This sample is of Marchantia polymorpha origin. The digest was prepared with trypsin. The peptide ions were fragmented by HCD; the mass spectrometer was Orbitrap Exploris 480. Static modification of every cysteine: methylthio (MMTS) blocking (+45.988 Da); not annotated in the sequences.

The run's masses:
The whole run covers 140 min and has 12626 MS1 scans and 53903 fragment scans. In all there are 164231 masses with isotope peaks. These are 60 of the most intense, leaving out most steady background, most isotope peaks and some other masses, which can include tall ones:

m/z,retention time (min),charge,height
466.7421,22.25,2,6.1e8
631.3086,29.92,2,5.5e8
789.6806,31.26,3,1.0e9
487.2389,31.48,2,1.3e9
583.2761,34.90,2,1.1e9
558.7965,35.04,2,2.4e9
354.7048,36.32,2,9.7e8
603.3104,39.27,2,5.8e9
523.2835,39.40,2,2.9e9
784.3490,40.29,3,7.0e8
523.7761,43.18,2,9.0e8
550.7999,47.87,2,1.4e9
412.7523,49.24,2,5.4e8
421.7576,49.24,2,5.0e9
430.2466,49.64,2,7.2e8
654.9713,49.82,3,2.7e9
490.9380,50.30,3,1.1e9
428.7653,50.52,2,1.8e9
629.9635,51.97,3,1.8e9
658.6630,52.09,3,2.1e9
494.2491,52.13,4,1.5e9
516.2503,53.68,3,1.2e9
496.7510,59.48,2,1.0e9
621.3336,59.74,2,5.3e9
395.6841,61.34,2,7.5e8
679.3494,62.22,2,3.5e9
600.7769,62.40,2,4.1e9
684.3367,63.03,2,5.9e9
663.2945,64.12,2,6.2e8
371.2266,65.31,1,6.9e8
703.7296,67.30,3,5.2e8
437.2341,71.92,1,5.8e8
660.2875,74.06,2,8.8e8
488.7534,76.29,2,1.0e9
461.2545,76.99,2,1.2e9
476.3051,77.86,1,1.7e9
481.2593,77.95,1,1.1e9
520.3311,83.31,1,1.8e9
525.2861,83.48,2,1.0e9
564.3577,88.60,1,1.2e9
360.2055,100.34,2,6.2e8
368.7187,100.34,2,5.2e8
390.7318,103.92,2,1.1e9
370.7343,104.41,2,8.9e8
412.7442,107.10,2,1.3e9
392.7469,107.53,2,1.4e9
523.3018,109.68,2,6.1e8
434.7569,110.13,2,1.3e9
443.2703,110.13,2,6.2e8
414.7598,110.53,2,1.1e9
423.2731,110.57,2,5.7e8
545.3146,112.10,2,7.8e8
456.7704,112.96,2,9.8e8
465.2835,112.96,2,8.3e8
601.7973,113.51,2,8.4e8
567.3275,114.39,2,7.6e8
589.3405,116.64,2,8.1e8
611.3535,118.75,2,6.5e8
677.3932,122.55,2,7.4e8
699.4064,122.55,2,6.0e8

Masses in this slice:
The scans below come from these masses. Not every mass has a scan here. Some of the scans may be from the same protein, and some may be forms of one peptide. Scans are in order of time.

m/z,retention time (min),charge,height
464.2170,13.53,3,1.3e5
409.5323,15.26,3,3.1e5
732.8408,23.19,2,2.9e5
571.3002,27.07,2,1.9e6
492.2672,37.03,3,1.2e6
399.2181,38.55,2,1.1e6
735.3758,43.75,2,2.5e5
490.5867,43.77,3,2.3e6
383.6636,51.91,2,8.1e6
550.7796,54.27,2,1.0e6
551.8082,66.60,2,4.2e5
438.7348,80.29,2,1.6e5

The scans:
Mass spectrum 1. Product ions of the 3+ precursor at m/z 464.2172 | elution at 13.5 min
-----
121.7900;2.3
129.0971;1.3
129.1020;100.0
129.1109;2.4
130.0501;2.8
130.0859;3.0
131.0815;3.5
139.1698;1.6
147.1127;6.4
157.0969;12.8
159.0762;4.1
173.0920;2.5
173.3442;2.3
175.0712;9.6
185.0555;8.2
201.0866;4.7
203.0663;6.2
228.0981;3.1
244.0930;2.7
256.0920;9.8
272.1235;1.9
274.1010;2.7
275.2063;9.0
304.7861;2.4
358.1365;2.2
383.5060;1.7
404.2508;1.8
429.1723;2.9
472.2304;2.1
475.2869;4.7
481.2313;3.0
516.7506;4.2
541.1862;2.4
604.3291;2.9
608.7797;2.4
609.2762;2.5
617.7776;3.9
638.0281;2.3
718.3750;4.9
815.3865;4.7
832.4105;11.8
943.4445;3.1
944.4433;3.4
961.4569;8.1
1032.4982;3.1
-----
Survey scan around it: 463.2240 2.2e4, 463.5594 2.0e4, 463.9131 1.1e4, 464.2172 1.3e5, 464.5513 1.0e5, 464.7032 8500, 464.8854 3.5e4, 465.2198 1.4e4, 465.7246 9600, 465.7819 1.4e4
Labelled peaks: 147.1127 is y(1)+ | 275.2063 is y(2)+ | 404.2508 is y(3)+ | 475.2869 is y(4)+ | 604.3291 is y(5)+ | 718.3750 is y(6)+ | 832.4105 is y(7)+ | 961.4569 is y(8)+ | 481.2313 is y(8)++ | 1032.4982 is y(9)+ | 516.7506 is y(9)++ | 617.7776 is y(11)++ | 157.0969 is b(2)+ | 272.1235 is b(3)+ | 130.0859 is y(1)-NH3+ | 815.3865 is y(7)-NH3+ | 943.4445 is y(8)-H2O+ | 472.2304 is y(8)-H2O++ | 608.7797 is y(11)-H2O++ | 129.1020 is a(2)+ | 131.0815 is internal-SA-CO | 159.0762 is internal-SA | 173.0920 is internal-AE-CO | 175.0712 is internal-DS-CO | 185.0555 is internal-DS-H2O | 201.0866 is internal-AE | 203.0663 is internal-DS | 244.0930 is internal-EN | 256.0920 is internal-DSA-H2O | 274.1010 is internal-DSA | 358.1365 is internal-ENN | 429.1723 is internal-AENN | 609.2762 is y(11)-H2O++ isotope | 944.4433 is y(8)-H2O+ isotope
Candidates:
* GVDSAENNEAEKK (0.99)
Source protein: Uncharacterized protein (AXG93_3661s1240, A0A176VJH5)

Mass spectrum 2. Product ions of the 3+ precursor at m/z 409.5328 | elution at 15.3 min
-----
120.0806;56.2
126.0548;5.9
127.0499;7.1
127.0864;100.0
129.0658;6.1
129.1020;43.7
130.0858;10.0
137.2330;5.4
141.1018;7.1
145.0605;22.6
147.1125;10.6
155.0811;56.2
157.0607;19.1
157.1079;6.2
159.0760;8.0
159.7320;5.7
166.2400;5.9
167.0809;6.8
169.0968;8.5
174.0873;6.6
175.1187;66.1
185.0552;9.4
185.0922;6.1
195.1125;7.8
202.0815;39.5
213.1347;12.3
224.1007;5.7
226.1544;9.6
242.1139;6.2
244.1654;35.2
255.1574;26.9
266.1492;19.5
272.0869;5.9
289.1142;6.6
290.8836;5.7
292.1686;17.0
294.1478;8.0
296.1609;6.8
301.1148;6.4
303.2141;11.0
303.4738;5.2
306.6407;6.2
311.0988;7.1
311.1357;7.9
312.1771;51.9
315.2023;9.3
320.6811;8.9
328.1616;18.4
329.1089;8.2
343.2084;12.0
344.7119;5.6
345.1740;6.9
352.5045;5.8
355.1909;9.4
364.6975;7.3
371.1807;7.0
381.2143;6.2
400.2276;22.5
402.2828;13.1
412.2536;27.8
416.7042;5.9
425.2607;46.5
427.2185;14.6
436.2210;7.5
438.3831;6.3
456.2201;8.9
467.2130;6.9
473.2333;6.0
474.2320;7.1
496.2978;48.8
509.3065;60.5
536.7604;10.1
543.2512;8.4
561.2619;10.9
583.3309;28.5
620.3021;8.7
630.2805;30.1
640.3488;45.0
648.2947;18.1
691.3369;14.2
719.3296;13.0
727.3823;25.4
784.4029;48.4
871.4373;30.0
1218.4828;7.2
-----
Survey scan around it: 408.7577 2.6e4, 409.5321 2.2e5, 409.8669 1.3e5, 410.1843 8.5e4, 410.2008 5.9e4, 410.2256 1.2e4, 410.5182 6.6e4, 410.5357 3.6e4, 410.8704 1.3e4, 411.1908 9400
Labelled peaks: 175.1187 is y(1)+ | 312.1771 is y(2)+ | 425.2607 is y(3)+ | 213.1347 is y(3)++ | 496.2978 is y(4)+ | 583.3309 is y(5)+ | 292.1686 is y(5)++ | 640.3488 is y(6)+ | 320.6811 is y(6)++ | 727.3823 is y(7)+ | 784.4029 is y(8)+ | 871.4373 is y(9)+ | 436.2210 is y(9)++ | 536.7604 is y(11)++ | 155.0811 is b(2)+ | 242.1139 is b(3)+ | 157.1079 is y(1)-H2O+ | 355.1909 is y(7)-H2O++ | 427.2185 is y(9)-H2O++ | 224.1007 is b(3)-H2O+ | 127.0864 is a(2)+ | 127.0499 is internal-SG-H2O | 145.0605 is internal-SG | 159.0760 is internal-SA | 167.0809 is internal-PS-H2O | 174.0873 is internal-SN-CO | 185.0922 is internal-PS | 202.0815 is internal-SN | 289.1142 is internal-SNS
Candidates:
* GPSNSGSGSALHR (0.99)
Source protein: Conserved oligomeric Golgi complex subunit 5 (AXG93_2145s1930, A0A176VZR9)
Further peaks fit a co-eluting peptide: RESTSSAPPAPK [z=3] - 147.1125 is y(1)+ | 244.1654 is y(2)+ | 315.2023 is y(3)+ | 412.2536 is y(4)+ | 474.2320 is b(4)+ | 509.3065 is y(5)+ | 561.2619 is b(5)+ | 648.2947 is b(6)+ | 719.3296 is b(7)+

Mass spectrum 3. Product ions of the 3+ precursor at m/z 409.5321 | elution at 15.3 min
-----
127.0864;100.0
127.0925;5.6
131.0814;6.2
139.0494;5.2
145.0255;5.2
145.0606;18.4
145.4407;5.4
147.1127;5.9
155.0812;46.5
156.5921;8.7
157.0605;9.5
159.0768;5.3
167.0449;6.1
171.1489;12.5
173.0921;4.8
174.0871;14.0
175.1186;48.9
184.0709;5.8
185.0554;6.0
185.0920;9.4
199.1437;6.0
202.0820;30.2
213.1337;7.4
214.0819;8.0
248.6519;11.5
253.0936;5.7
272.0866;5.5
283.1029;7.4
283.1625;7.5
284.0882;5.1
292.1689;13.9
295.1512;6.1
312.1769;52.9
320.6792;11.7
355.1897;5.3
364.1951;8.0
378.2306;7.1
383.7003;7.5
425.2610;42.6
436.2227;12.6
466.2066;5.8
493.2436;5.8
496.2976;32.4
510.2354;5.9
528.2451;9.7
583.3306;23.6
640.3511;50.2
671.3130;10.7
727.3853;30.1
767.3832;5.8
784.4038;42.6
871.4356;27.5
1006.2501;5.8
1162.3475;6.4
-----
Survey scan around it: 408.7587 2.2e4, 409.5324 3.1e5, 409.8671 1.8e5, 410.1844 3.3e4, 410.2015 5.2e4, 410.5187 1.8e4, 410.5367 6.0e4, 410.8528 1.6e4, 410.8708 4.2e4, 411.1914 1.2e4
The same precursor as scan 2 and at about the same time. The peaks in common include scan 2's y(5)+, y(5)++, y(6)+, y(6)++, y(7)+, y(8)+, y(9)+ and y(9)++.
Labelled peaks: 175.1186 is y(1)+ | 312.1769 is y(2)+ | 156.5921 is y(2)++ | 425.2610 is y(3)+ | 213.1337 is y(3)++ | 496.2976 is y(4)+ | 248.6519 is y(4)++ | 583.3306 is y(5)+ | 292.1689 is y(5)++ | 640.3511 is y(6)+ | 320.6792 is y(6)++ | 727.3853 is y(7)+ | 364.1951 is y(7)++ | 784.4038 is y(8)+ | 871.4356 is y(9)+ | 436.2227 is y(9)++ | 493.2436 is y(10)++ | 155.0812 is b(2)+ | 295.1512 is y(2)-NH3+ | 283.1625 is y(5)-H2O++ | 355.1897 is y(7)-H2O++ | 767.3832 is y(8)-NH3+ | 383.7003 is y(8)-H2O++ | 528.2451 is y(11)-NH3++ | 127.0864 is a(2)+ | 131.0814 is internal-SA-CO | 145.0606 is internal-SG | 159.0768 is internal-SA | 174.0871 is internal-SN-CO | 184.0709 is internal-SN-H2O | 185.0920 is internal-PS | 202.0820 is internal-SN
Candidates:
* GPSNSGSGSALHR (0.99)
Source protein: Conserved oligomeric Golgi complex subunit 5 (AXG93_2145s1930, A0A176VZR9)

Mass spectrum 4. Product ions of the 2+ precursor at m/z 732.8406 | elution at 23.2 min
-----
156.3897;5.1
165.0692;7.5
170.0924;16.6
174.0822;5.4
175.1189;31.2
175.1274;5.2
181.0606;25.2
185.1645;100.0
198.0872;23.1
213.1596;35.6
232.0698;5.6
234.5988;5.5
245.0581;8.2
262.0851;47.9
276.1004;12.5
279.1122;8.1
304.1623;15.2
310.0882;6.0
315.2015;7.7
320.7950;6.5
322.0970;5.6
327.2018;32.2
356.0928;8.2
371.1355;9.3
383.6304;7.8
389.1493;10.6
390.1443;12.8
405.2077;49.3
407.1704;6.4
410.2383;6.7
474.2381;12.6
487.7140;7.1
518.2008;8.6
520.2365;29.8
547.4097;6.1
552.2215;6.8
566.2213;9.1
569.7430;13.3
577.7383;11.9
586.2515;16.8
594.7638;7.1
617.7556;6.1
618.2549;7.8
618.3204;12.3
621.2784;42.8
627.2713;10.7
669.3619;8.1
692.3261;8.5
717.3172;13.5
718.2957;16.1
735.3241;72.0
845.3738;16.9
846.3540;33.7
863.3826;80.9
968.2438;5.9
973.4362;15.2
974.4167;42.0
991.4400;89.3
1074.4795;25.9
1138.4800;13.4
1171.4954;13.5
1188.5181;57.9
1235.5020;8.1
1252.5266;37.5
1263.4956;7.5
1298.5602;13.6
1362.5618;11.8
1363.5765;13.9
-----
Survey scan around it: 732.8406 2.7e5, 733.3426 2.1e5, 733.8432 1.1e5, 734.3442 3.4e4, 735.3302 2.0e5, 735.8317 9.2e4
Labelled peaks: 175.1189 is y(1)+ | 304.1623 is y(2)+ | 405.2077 is y(3)+ | 520.2365 is y(4)+ | 621.2784 is y(5)+ | 735.3241 is y(6)+ | 863.3826 is y(7)+ | 991.4400 is y(8)+ | 1138.4800 is y(9)+ | 569.7430 is y(9)++ | 1252.5266 is y(10)+ | 213.1596 is b(2)+ | 327.2018 is b(3)+ | 474.2381 is b(4)+ | 717.3172 is y(6)-H2O+ | 718.2957 is y(6)-NH3+ | 845.3738 is y(7)-H2O+ | 846.3540 is y(7)-NH3+ | 973.4362 is y(8)-H2O+ | 974.4167 is y(8)-NH3+ | 487.7140 is y(8)-NH3++ | 1074.4795 is y(9)-CH4SO+ | 1188.5181 is y(10)-CH4SO+ | 1235.5020 is y(10)-NH3+ | 617.7556 is y(10)-H2O++ | 618.2549 is y(10)-NH3++ | 410.2383 is b(4)-CH4SO+ | 185.1645 is a(2)+ | 262.0851 is internal-NM(ox) | 276.1004 is internal-M(ox)Q | 390.1443 is internal-NM(ox)Q | 518.2008 is internal-NM(ox)QQ
Candidates:
* LVNM(ox)QQNTDTER (0.99)
Source protein: Uncharacterized protein (AXG93_3661s1240, A0A176VJH5)

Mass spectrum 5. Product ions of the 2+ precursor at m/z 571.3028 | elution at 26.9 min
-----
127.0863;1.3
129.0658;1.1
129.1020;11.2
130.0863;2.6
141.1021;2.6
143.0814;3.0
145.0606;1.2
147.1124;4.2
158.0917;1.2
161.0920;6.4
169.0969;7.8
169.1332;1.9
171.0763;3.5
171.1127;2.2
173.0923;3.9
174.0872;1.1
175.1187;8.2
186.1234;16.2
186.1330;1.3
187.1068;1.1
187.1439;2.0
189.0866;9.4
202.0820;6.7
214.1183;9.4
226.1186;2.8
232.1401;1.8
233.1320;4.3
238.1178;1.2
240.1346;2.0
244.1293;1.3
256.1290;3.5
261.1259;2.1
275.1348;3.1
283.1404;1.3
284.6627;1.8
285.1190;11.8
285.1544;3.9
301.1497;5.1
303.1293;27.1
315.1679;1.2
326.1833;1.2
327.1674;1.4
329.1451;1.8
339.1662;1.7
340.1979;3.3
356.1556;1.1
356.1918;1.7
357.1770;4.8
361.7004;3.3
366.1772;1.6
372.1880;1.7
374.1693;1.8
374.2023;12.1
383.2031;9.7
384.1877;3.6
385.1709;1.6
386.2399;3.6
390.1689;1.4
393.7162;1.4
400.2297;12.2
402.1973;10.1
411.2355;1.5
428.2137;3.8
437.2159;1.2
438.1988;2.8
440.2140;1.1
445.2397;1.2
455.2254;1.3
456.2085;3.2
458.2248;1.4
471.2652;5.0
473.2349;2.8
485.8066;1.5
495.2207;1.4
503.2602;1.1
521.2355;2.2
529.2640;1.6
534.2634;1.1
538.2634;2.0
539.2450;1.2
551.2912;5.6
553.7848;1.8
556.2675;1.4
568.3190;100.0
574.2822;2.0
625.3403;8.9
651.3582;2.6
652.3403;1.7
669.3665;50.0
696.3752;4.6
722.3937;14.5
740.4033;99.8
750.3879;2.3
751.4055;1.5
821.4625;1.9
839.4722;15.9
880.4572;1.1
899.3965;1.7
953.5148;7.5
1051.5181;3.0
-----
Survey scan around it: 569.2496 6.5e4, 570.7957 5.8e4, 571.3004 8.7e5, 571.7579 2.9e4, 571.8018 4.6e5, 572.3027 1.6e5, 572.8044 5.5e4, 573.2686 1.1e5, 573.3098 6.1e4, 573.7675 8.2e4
Labelled peaks: 175.1187 is y(1)+ | 232.1401 is y(2)+ | 400.2297 is y(4)+ | 471.2652 is y(5)+ | 568.3190 is y(6)+ | 284.6627 is y(6)++ | 669.3665 is y(7)+ | 740.4033 is y(8)+ | 839.4722 is y(9)+ | 953.5148 is y(10)+ | 189.0866 is b(2)+ | 303.1293 is b(3)+ | 402.1973 is b(4)+ | 473.2349 is b(5)+ | 574.2822 is b(6)+ | 158.0917 is y(1)-NH3+ | 383.2031 is y(4)-NH3+ | 551.2912 is y(6)-NH3+ | 651.3582 is y(7)-H2O+ | 652.3403 is y(7)-NH3+ | 326.1833 is y(7)-H2O++ | 722.3937 is y(8)-H2O+ | 361.7004 is y(8)-H2O++ | 821.4625 is y(9)-H2O+ | 411.2355 is y(9)-H2O++ | 171.0763 is b(2)-H2O+ | 285.1190 is b(3)-H2O+ | 384.1877 is b(4)-H2O+ | 385.1709 is b(4)-NH3+ | 455.2254 is b(5)-H2O+ | 456.2085 is b(5)-NH3+ | 556.2675 is b(6)-H2O+ | 161.0920 is a(2)+ | 275.1348 is a(3)+ | 374.2023 is a(4)+ | 445.2397 is a(5)+ | 129.0658 is internal-AG | 141.1021 is internal-PA-CO | 169.0969 is internal-PA | 171.1127 is internal-VA | 173.0923 is internal-AT | 174.0872 is internal-SN-CO | 186.1234 is internal-NV-CO | 202.0820 is internal-SN | 214.1183 is internal-NV | 226.1186 is internal-PAG | 240.1346 is internal-APA | 283.1404 is internal-SNV-H2O | 285.1544 is internal-NVA | 301.1497 is internal-SNV | 372.1880 is internal-SNVA
Candidates:
* TSNVATPAPAGR (0.99)
Source protein: Serine/threonine protein phosphatase 2A regulatory subunit (Mp_1g29380, A0AAF6AVI6)

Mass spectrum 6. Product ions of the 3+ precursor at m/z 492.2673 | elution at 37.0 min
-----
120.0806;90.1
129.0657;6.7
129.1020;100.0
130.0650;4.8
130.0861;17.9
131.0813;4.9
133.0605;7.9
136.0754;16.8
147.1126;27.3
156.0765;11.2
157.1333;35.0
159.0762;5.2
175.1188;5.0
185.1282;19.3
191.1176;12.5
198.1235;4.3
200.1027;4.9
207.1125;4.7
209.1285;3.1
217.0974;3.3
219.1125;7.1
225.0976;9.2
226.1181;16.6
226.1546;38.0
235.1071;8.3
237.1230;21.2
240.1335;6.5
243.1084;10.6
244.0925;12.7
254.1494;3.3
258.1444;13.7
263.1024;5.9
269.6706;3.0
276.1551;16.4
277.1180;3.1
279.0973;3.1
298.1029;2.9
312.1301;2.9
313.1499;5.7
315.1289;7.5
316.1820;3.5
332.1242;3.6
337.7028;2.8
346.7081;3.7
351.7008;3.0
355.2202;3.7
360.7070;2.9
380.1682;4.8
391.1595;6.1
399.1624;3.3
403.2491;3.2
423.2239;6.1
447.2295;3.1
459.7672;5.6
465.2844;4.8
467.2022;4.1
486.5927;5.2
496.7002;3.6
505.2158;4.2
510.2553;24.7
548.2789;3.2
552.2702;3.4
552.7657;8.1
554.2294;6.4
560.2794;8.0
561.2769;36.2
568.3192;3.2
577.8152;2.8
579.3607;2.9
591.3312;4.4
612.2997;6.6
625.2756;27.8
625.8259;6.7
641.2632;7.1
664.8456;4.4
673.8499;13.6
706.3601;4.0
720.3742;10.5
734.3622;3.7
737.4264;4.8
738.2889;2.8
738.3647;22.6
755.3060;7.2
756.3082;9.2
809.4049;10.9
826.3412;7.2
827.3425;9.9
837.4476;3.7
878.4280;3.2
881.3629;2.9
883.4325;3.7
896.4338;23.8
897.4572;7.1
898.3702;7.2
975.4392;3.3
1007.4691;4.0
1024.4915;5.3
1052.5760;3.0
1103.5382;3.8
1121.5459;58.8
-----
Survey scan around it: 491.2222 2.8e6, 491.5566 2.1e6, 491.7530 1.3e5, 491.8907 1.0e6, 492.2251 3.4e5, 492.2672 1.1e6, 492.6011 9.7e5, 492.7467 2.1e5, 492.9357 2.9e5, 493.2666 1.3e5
Labelled peaks: 147.1126 is y(1)+ | 276.1551 is y(2)+ | 423.2239 is y(3)+ | 510.2553 is y(4)+ | 625.2756 is y(5)+ | 738.3647 is y(6)+ | 809.4049 is y(7)+ | 896.4338 is y(8)+ | 1024.4915 is y(9)+ | 1121.5459 is y(10)+ | 561.2769 is y(10)++ | 673.8499 is y(12)++ | 226.1546 is b(2)+ | 579.3607 is b(5)+ | 737.4264 is b(7)+ | 1052.5760 is b(10)+ | 664.8456 is b(12)++ | 129.1020 is y(1)-H2O+ | 130.0861 is y(1)-NH3+ | 258.1444 is y(2)-H2O+ | 878.4280 is y(8)-H2O+ | 1007.4691 is y(9)-NH3+ | 1103.5382 is y(10)-H2O+ | 552.2702 is y(10)-H2O++ | 552.7657 is y(10)-NH3++ | 209.1285 is b(2)-NH3+ | 360.7070 is b(7)-NH3++ | 486.5927 is precursor-NH3+++ | 131.0813 is internal-SA-CO | 157.1333 is internal-AL-CO | 159.0762 is internal-SA | 185.1282 is internal-AL | 198.1235 is internal-PQ-CO | 207.1125 is internal-SF-CO | 217.0974 is internal-SF-H2O | 226.1181 is internal-PQ | 235.1071 is internal-SF | 277.1180 is internal-FE | 313.1499 is internal-PQS | 612.2997 is internal-PQSALD | 120.0806 is Imm-F
Candidates:
* KPKPQSALDSFEK (0.99)
Source protein: Cullin-4 (Mp_1g07340, A0AAF6AMI5)

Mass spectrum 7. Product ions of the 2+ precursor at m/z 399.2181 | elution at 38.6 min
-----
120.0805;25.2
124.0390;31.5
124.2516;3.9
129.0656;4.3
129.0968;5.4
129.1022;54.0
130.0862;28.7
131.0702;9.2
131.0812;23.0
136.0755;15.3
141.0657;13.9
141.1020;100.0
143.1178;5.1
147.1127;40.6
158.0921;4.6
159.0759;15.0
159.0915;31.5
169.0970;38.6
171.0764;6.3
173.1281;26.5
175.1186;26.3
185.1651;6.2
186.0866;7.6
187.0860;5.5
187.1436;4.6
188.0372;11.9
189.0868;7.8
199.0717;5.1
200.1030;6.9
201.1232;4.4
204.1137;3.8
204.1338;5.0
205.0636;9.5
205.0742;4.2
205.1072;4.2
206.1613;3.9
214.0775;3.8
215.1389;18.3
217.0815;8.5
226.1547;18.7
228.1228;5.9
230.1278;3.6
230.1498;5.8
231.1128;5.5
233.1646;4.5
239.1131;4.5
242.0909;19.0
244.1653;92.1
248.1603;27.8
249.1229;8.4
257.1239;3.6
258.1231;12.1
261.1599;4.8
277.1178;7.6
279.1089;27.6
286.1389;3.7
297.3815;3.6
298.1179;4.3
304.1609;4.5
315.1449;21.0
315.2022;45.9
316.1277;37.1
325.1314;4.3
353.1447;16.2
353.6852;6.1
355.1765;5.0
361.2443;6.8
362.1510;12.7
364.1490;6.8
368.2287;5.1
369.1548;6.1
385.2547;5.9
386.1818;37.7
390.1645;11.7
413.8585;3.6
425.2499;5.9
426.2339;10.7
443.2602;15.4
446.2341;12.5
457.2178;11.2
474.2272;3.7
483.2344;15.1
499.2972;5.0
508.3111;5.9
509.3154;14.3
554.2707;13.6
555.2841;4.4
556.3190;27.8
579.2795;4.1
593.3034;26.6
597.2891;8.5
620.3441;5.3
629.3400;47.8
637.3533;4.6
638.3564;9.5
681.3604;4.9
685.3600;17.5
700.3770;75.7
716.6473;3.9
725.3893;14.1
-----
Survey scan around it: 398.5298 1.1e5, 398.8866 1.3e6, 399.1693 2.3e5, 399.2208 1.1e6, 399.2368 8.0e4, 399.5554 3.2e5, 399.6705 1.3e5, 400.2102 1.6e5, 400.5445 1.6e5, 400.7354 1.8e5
Labelled peaks: 147.1127 is y(1)+ | 244.1653 is y(2)+ | 315.2022 is y(3)+ | 443.2602 is y(4)+ | 629.3400 is y(5)+ | 700.3770 is y(6)+ | 169.0970 is b(2)+ | 355.1765 is b(3)+ | 483.2344 is b(4)+ | 554.2707 is b(5)+ | 129.1022 is y(1)-H2O+ | 130.0862 is y(1)-NH3+ | 226.1547 is y(2)-H2O+ | 425.2499 is y(4)-H2O+ | 426.2339 is y(4)-NH3+ | 141.1020 is a(2)+ | 386.1818 is internal-AWQ | 457.2178 is internal-AWQA | 159.0915 is Imm-W
Candidates:
* PAWQAPK (0.99)
Source protein: CCHC-type domain-containing protein (Mp_4g09180, A0AAF6B802)

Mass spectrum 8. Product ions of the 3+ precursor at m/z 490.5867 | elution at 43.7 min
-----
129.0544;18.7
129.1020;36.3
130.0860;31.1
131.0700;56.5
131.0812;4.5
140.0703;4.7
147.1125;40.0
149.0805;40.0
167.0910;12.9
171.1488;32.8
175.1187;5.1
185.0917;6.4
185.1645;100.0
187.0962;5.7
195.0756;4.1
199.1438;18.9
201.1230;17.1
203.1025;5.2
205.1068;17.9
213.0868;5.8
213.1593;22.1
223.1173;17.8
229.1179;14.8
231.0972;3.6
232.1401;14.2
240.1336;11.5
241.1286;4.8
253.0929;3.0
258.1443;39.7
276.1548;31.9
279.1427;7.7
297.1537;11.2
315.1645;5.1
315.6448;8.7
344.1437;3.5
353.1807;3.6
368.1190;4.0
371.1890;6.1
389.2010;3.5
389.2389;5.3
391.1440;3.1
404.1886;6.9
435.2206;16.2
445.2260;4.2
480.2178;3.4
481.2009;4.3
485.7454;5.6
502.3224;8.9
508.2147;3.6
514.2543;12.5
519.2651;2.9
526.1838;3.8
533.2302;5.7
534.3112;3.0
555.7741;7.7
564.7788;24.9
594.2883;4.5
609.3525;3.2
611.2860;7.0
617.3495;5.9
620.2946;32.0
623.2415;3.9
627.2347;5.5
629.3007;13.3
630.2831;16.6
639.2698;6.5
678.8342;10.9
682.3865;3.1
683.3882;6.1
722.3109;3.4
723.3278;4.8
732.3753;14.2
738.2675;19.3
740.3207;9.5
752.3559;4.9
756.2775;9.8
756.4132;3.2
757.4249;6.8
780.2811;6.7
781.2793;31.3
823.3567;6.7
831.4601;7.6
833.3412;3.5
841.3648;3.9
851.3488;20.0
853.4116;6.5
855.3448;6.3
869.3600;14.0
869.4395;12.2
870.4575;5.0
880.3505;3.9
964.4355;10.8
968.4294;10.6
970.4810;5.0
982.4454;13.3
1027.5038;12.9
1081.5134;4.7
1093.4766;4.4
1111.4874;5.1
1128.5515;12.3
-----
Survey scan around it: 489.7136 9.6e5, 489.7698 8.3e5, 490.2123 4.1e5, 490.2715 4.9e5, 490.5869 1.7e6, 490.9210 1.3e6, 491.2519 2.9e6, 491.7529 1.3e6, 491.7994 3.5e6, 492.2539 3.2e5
Labelled peaks: 147.1125 is y(1)+ | 276.1548 is y(2)+ | 389.2389 is y(3)+ | 502.3224 is y(4)+ | 617.3495 is y(5)+ | 732.3753 is y(6)+ | 869.4395 is y(7)+ | 435.2206 is y(7)++ | 970.4810 is y(8)+ | 485.7454 is y(8)++ | 1027.5038 is y(9)+ | 514.2543 is y(9)++ | 1128.5515 is y(10)+ | 564.7788 is y(10)++ | 629.3007 is y(11)++ | 678.8342 is y(12)++ | 213.1593 is b(2)+ | 968.4294 is b(9)+ | 1081.5134 is b(10)+ | 129.1020 is y(1)-H2O+ | 130.0860 is y(1)-NH3+ | 258.1443 is y(2)-H2O+ | 555.7741 is y(10)-H2O++ | 620.2946 is y(11)-H2O++ | 185.1645 is a(2)+ | 201.1230 is internal-VE-CO | 203.1025 is internal-ET-CO | 213.0868 is internal-ET-H2O | 229.1179 is internal-VE | 231.0972 is internal-ET | 253.0929 is internal-HD | 344.1437 is internal-DDL | 368.1190 is internal-HDD | 481.2009 is internal-HDDL
Candidates:
* IVETGTHDDLIEK (0.99)
Source protein: Uncharacterized protein (AXG93_3661s1240, A0A176VJH5)

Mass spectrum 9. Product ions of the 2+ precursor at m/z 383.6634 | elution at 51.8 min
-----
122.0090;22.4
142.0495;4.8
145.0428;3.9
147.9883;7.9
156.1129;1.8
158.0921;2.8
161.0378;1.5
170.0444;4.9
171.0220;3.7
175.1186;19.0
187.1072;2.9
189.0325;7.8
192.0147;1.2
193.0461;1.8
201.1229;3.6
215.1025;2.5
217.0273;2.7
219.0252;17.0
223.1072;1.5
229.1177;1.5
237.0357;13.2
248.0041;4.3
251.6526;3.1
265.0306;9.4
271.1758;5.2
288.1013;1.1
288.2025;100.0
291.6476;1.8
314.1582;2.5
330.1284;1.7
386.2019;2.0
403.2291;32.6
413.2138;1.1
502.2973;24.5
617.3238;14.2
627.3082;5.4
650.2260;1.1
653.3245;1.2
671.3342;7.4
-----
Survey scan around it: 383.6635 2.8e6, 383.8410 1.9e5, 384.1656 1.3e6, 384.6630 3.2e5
Labelled peaks: -
Candidates: unidentified

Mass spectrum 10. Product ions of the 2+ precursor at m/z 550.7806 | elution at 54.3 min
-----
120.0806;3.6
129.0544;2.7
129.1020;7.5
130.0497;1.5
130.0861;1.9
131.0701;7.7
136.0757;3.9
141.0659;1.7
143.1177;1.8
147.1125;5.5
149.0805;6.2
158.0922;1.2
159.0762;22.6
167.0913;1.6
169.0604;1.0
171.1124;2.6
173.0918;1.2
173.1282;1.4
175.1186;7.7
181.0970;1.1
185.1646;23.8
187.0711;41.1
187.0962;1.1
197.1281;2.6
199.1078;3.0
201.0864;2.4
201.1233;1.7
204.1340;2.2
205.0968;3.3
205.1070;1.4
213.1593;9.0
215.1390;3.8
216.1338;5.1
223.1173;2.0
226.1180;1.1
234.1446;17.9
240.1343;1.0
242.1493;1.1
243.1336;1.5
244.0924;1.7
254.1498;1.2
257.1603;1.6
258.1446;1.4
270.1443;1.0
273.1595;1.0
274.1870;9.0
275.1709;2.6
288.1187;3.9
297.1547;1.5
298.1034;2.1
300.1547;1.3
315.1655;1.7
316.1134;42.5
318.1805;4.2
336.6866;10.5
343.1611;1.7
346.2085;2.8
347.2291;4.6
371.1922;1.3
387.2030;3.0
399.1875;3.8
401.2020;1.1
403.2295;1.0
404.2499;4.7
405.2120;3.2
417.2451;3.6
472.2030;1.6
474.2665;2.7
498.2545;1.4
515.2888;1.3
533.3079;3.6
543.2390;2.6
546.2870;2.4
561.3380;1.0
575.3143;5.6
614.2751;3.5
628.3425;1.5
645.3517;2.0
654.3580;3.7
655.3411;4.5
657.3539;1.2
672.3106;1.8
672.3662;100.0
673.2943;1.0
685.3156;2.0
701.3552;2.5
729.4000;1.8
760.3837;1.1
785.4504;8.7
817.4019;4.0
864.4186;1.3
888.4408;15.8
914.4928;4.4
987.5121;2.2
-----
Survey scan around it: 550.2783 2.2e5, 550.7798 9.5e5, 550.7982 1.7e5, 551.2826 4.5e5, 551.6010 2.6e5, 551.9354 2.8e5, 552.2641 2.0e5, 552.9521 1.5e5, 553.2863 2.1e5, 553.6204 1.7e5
Labelled peaks: 175.1186 is y(1)+ | 274.1870 is y(2)+ | 403.2295 is y(3)+ | 474.2665 is y(4)+ | 575.3143 is y(5)+ | 672.3662 is y(6)+ | 336.6866 is y(6)++ | 785.4504 is y(7)+ | 914.4928 is y(8)+ | 187.0711 is b(2)+ | 316.1134 is b(3)+ | 158.0922 is y(1)-NH3+ | 257.1603 is y(2)-NH3+ | 654.3580 is y(6)-H2O+ | 655.3411 is y(6)-NH3+ | 169.0604 is b(2)-H2O+ | 298.1034 is b(3)-H2O+ | 159.0762 is a(2)+ | 288.1187 is a(3)+ | 171.1124 is internal-PT-CO | 173.0918 is internal-TA | 181.0970 is internal-PT-H2O | 199.1078 is internal-PT | 201.0864 is internal-AE | 215.1390 is internal-EI-CO | 243.1336 is internal-EI | 270.1443 is internal-PTA | 300.1547 is internal-AEV | 399.1875 is internal-PTAE | 401.2020 is internal-TAEV | 498.2545 is internal-PTAEV
Candidates:
* DAEIPTAEVR (0.99)
Source protein: CCHC-type domain-containing protein (Mp_4g09180, A0AAF6B802)

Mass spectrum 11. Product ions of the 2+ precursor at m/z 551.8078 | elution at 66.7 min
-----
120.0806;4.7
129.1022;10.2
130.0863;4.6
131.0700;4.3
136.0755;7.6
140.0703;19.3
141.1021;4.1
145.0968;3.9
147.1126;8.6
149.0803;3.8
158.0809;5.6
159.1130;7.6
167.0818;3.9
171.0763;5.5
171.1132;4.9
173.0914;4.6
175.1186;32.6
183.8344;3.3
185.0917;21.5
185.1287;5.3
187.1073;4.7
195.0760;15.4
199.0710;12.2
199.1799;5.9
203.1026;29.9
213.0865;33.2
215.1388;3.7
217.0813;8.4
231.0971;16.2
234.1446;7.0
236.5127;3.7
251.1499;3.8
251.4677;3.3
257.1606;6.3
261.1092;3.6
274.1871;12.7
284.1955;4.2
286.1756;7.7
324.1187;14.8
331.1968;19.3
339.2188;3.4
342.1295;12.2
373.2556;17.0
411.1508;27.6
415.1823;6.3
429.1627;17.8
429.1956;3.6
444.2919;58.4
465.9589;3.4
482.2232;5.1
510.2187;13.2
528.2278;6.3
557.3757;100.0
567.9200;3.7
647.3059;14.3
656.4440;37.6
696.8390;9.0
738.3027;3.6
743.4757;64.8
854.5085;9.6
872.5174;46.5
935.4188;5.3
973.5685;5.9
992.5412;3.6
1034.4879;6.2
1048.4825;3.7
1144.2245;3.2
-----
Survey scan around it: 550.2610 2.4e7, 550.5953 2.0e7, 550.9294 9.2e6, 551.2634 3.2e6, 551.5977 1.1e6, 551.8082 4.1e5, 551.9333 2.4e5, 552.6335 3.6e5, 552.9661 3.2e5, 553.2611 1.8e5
Labelled peaks: 175.1186 is y(1)+ | 274.1871 is y(2)+ | 373.2556 is y(3)+ | 444.2919 is y(4)+ | 557.3757 is y(5)+ | 656.4440 is y(6)+ | 743.4757 is y(7)+ | 872.5174 is y(8)+ | 973.5685 is y(9)+ | 231.0971 is b(2)+ | 257.1606 is y(2)-NH3+ | 854.5085 is y(8)-H2O+ | 213.0865 is b(2)-H2O+ | 342.1295 is b(3)-H2O+ | 429.1627 is b(4)-H2O+ | 528.2278 is b(5)-H2O+ | 203.1026 is a(2)+ | 159.1130 is internal-SV-CO | 171.1132 is internal-AV | 185.1287 is internal-LA | 187.1073 is internal-SV | 199.0710 is internal-ES-H2O | 217.0813 is internal-ES | 284.1955 is internal-VLA
Candidates:
* ETESVLAVVR (0.99)
Source protein: Conserved oligomeric Golgi complex subunit 5 (AXG93_2145s1930, A0A176VZR9)

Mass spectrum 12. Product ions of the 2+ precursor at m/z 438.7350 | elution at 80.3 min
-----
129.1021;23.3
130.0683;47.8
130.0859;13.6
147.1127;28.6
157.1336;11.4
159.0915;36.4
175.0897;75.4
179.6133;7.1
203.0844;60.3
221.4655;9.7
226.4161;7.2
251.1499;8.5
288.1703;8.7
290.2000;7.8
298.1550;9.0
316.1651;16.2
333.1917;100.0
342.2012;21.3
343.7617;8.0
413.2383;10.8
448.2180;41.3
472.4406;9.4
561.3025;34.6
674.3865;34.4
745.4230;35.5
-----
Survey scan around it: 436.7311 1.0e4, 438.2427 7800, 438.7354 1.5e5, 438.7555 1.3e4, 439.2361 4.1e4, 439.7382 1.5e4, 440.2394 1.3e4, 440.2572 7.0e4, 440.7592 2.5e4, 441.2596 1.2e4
Labelled peaks: 147.1127 is y(1)+ | 333.1917 is y(2)+ | 448.2180 is y(3)+ | 561.3025 is y(4)+ | 674.3865 is y(5)+ | 745.4230 is y(6)+ | 203.0844 is b(2)+ | 316.1651 is b(3)+ | 129.1021 is y(1)-H2O+ | 130.0859 is y(1)-NH3+ | 298.1550 is b(3)-H2O+ | 175.0897 is a(2)+ | 288.1703 is a(3)+ | 342.2012 is internal-IID | 413.2383 is internal-AIID | 159.0915 is Imm-W
Candidates:
* MAIIDWK (0.99)
Source protein: Alcohol dehydrogenase 4 (AXG93_215s1150, A0A176W181)

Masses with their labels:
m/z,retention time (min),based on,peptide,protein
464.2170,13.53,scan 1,GVDSAENNEAEKK,Uncharacterized protein (A0A176VJH5)
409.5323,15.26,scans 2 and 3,GPSNSGSGSALHR,Conserved oligomeric Golgi complex subunit 5 (A0A176VZR9)
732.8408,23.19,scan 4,LVNM(ox)QQNTDTER,Uncharacterized protein (A0A176VJH5)
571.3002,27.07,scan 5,TSNVATPAPAGR,Serine/threonine protein phosphatase 2A regulatory subunit (A0AAF6AVI6)
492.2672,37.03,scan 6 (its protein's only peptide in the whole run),KPKPQSALDSFEK,Cullin-4 (A0AAF6AMI5) (rests on one peptide)
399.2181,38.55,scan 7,PAWQAPK,CCHC-type domain-containing protein (A0AAF6B802)
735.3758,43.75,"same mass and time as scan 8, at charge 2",IVETGTHDDLIEK,Uncharacterized protein (A0A176VJH5)
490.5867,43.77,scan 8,IVETGTHDDLIEK,Uncharacterized protein (A0A176VJH5)
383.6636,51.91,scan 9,no label,-
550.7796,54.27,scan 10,DAEIPTAEVR,CCHC-type domain-containing protein (A0AAF6B802)
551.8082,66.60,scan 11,ETESVLAVVR,Conserved oligomeric Golgi complex subunit 5 (A0A176VZR9)
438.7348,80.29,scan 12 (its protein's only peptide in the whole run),MAIIDWK,Alcohol dehydrogenase 4 (A0A176W181) (rests on one peptide)

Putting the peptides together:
- Scans 1, 4 and 8: 3 peptides of Uncharacterized protein (AXG93_3661s1240, A0A176VJH5). These scans cover residues 64-76, 645-657 and 1323-1334 of its 1334 residues.
- Scans 2, 3 and 11: 2 peptides of Conserved oligomeric Golgi complex subunit 5 (AXG93_2145s1930, A0A176VZR9). These scans cover residues 16-28 and 137-146 of its 958 residues.
- Scans 7 and 10: 2 peptides of CCHC-type domain-containing protein (Mp_4g09180, A0AAF6B802). These scans cover residues 131-140 and 416-422 of its 606 residues.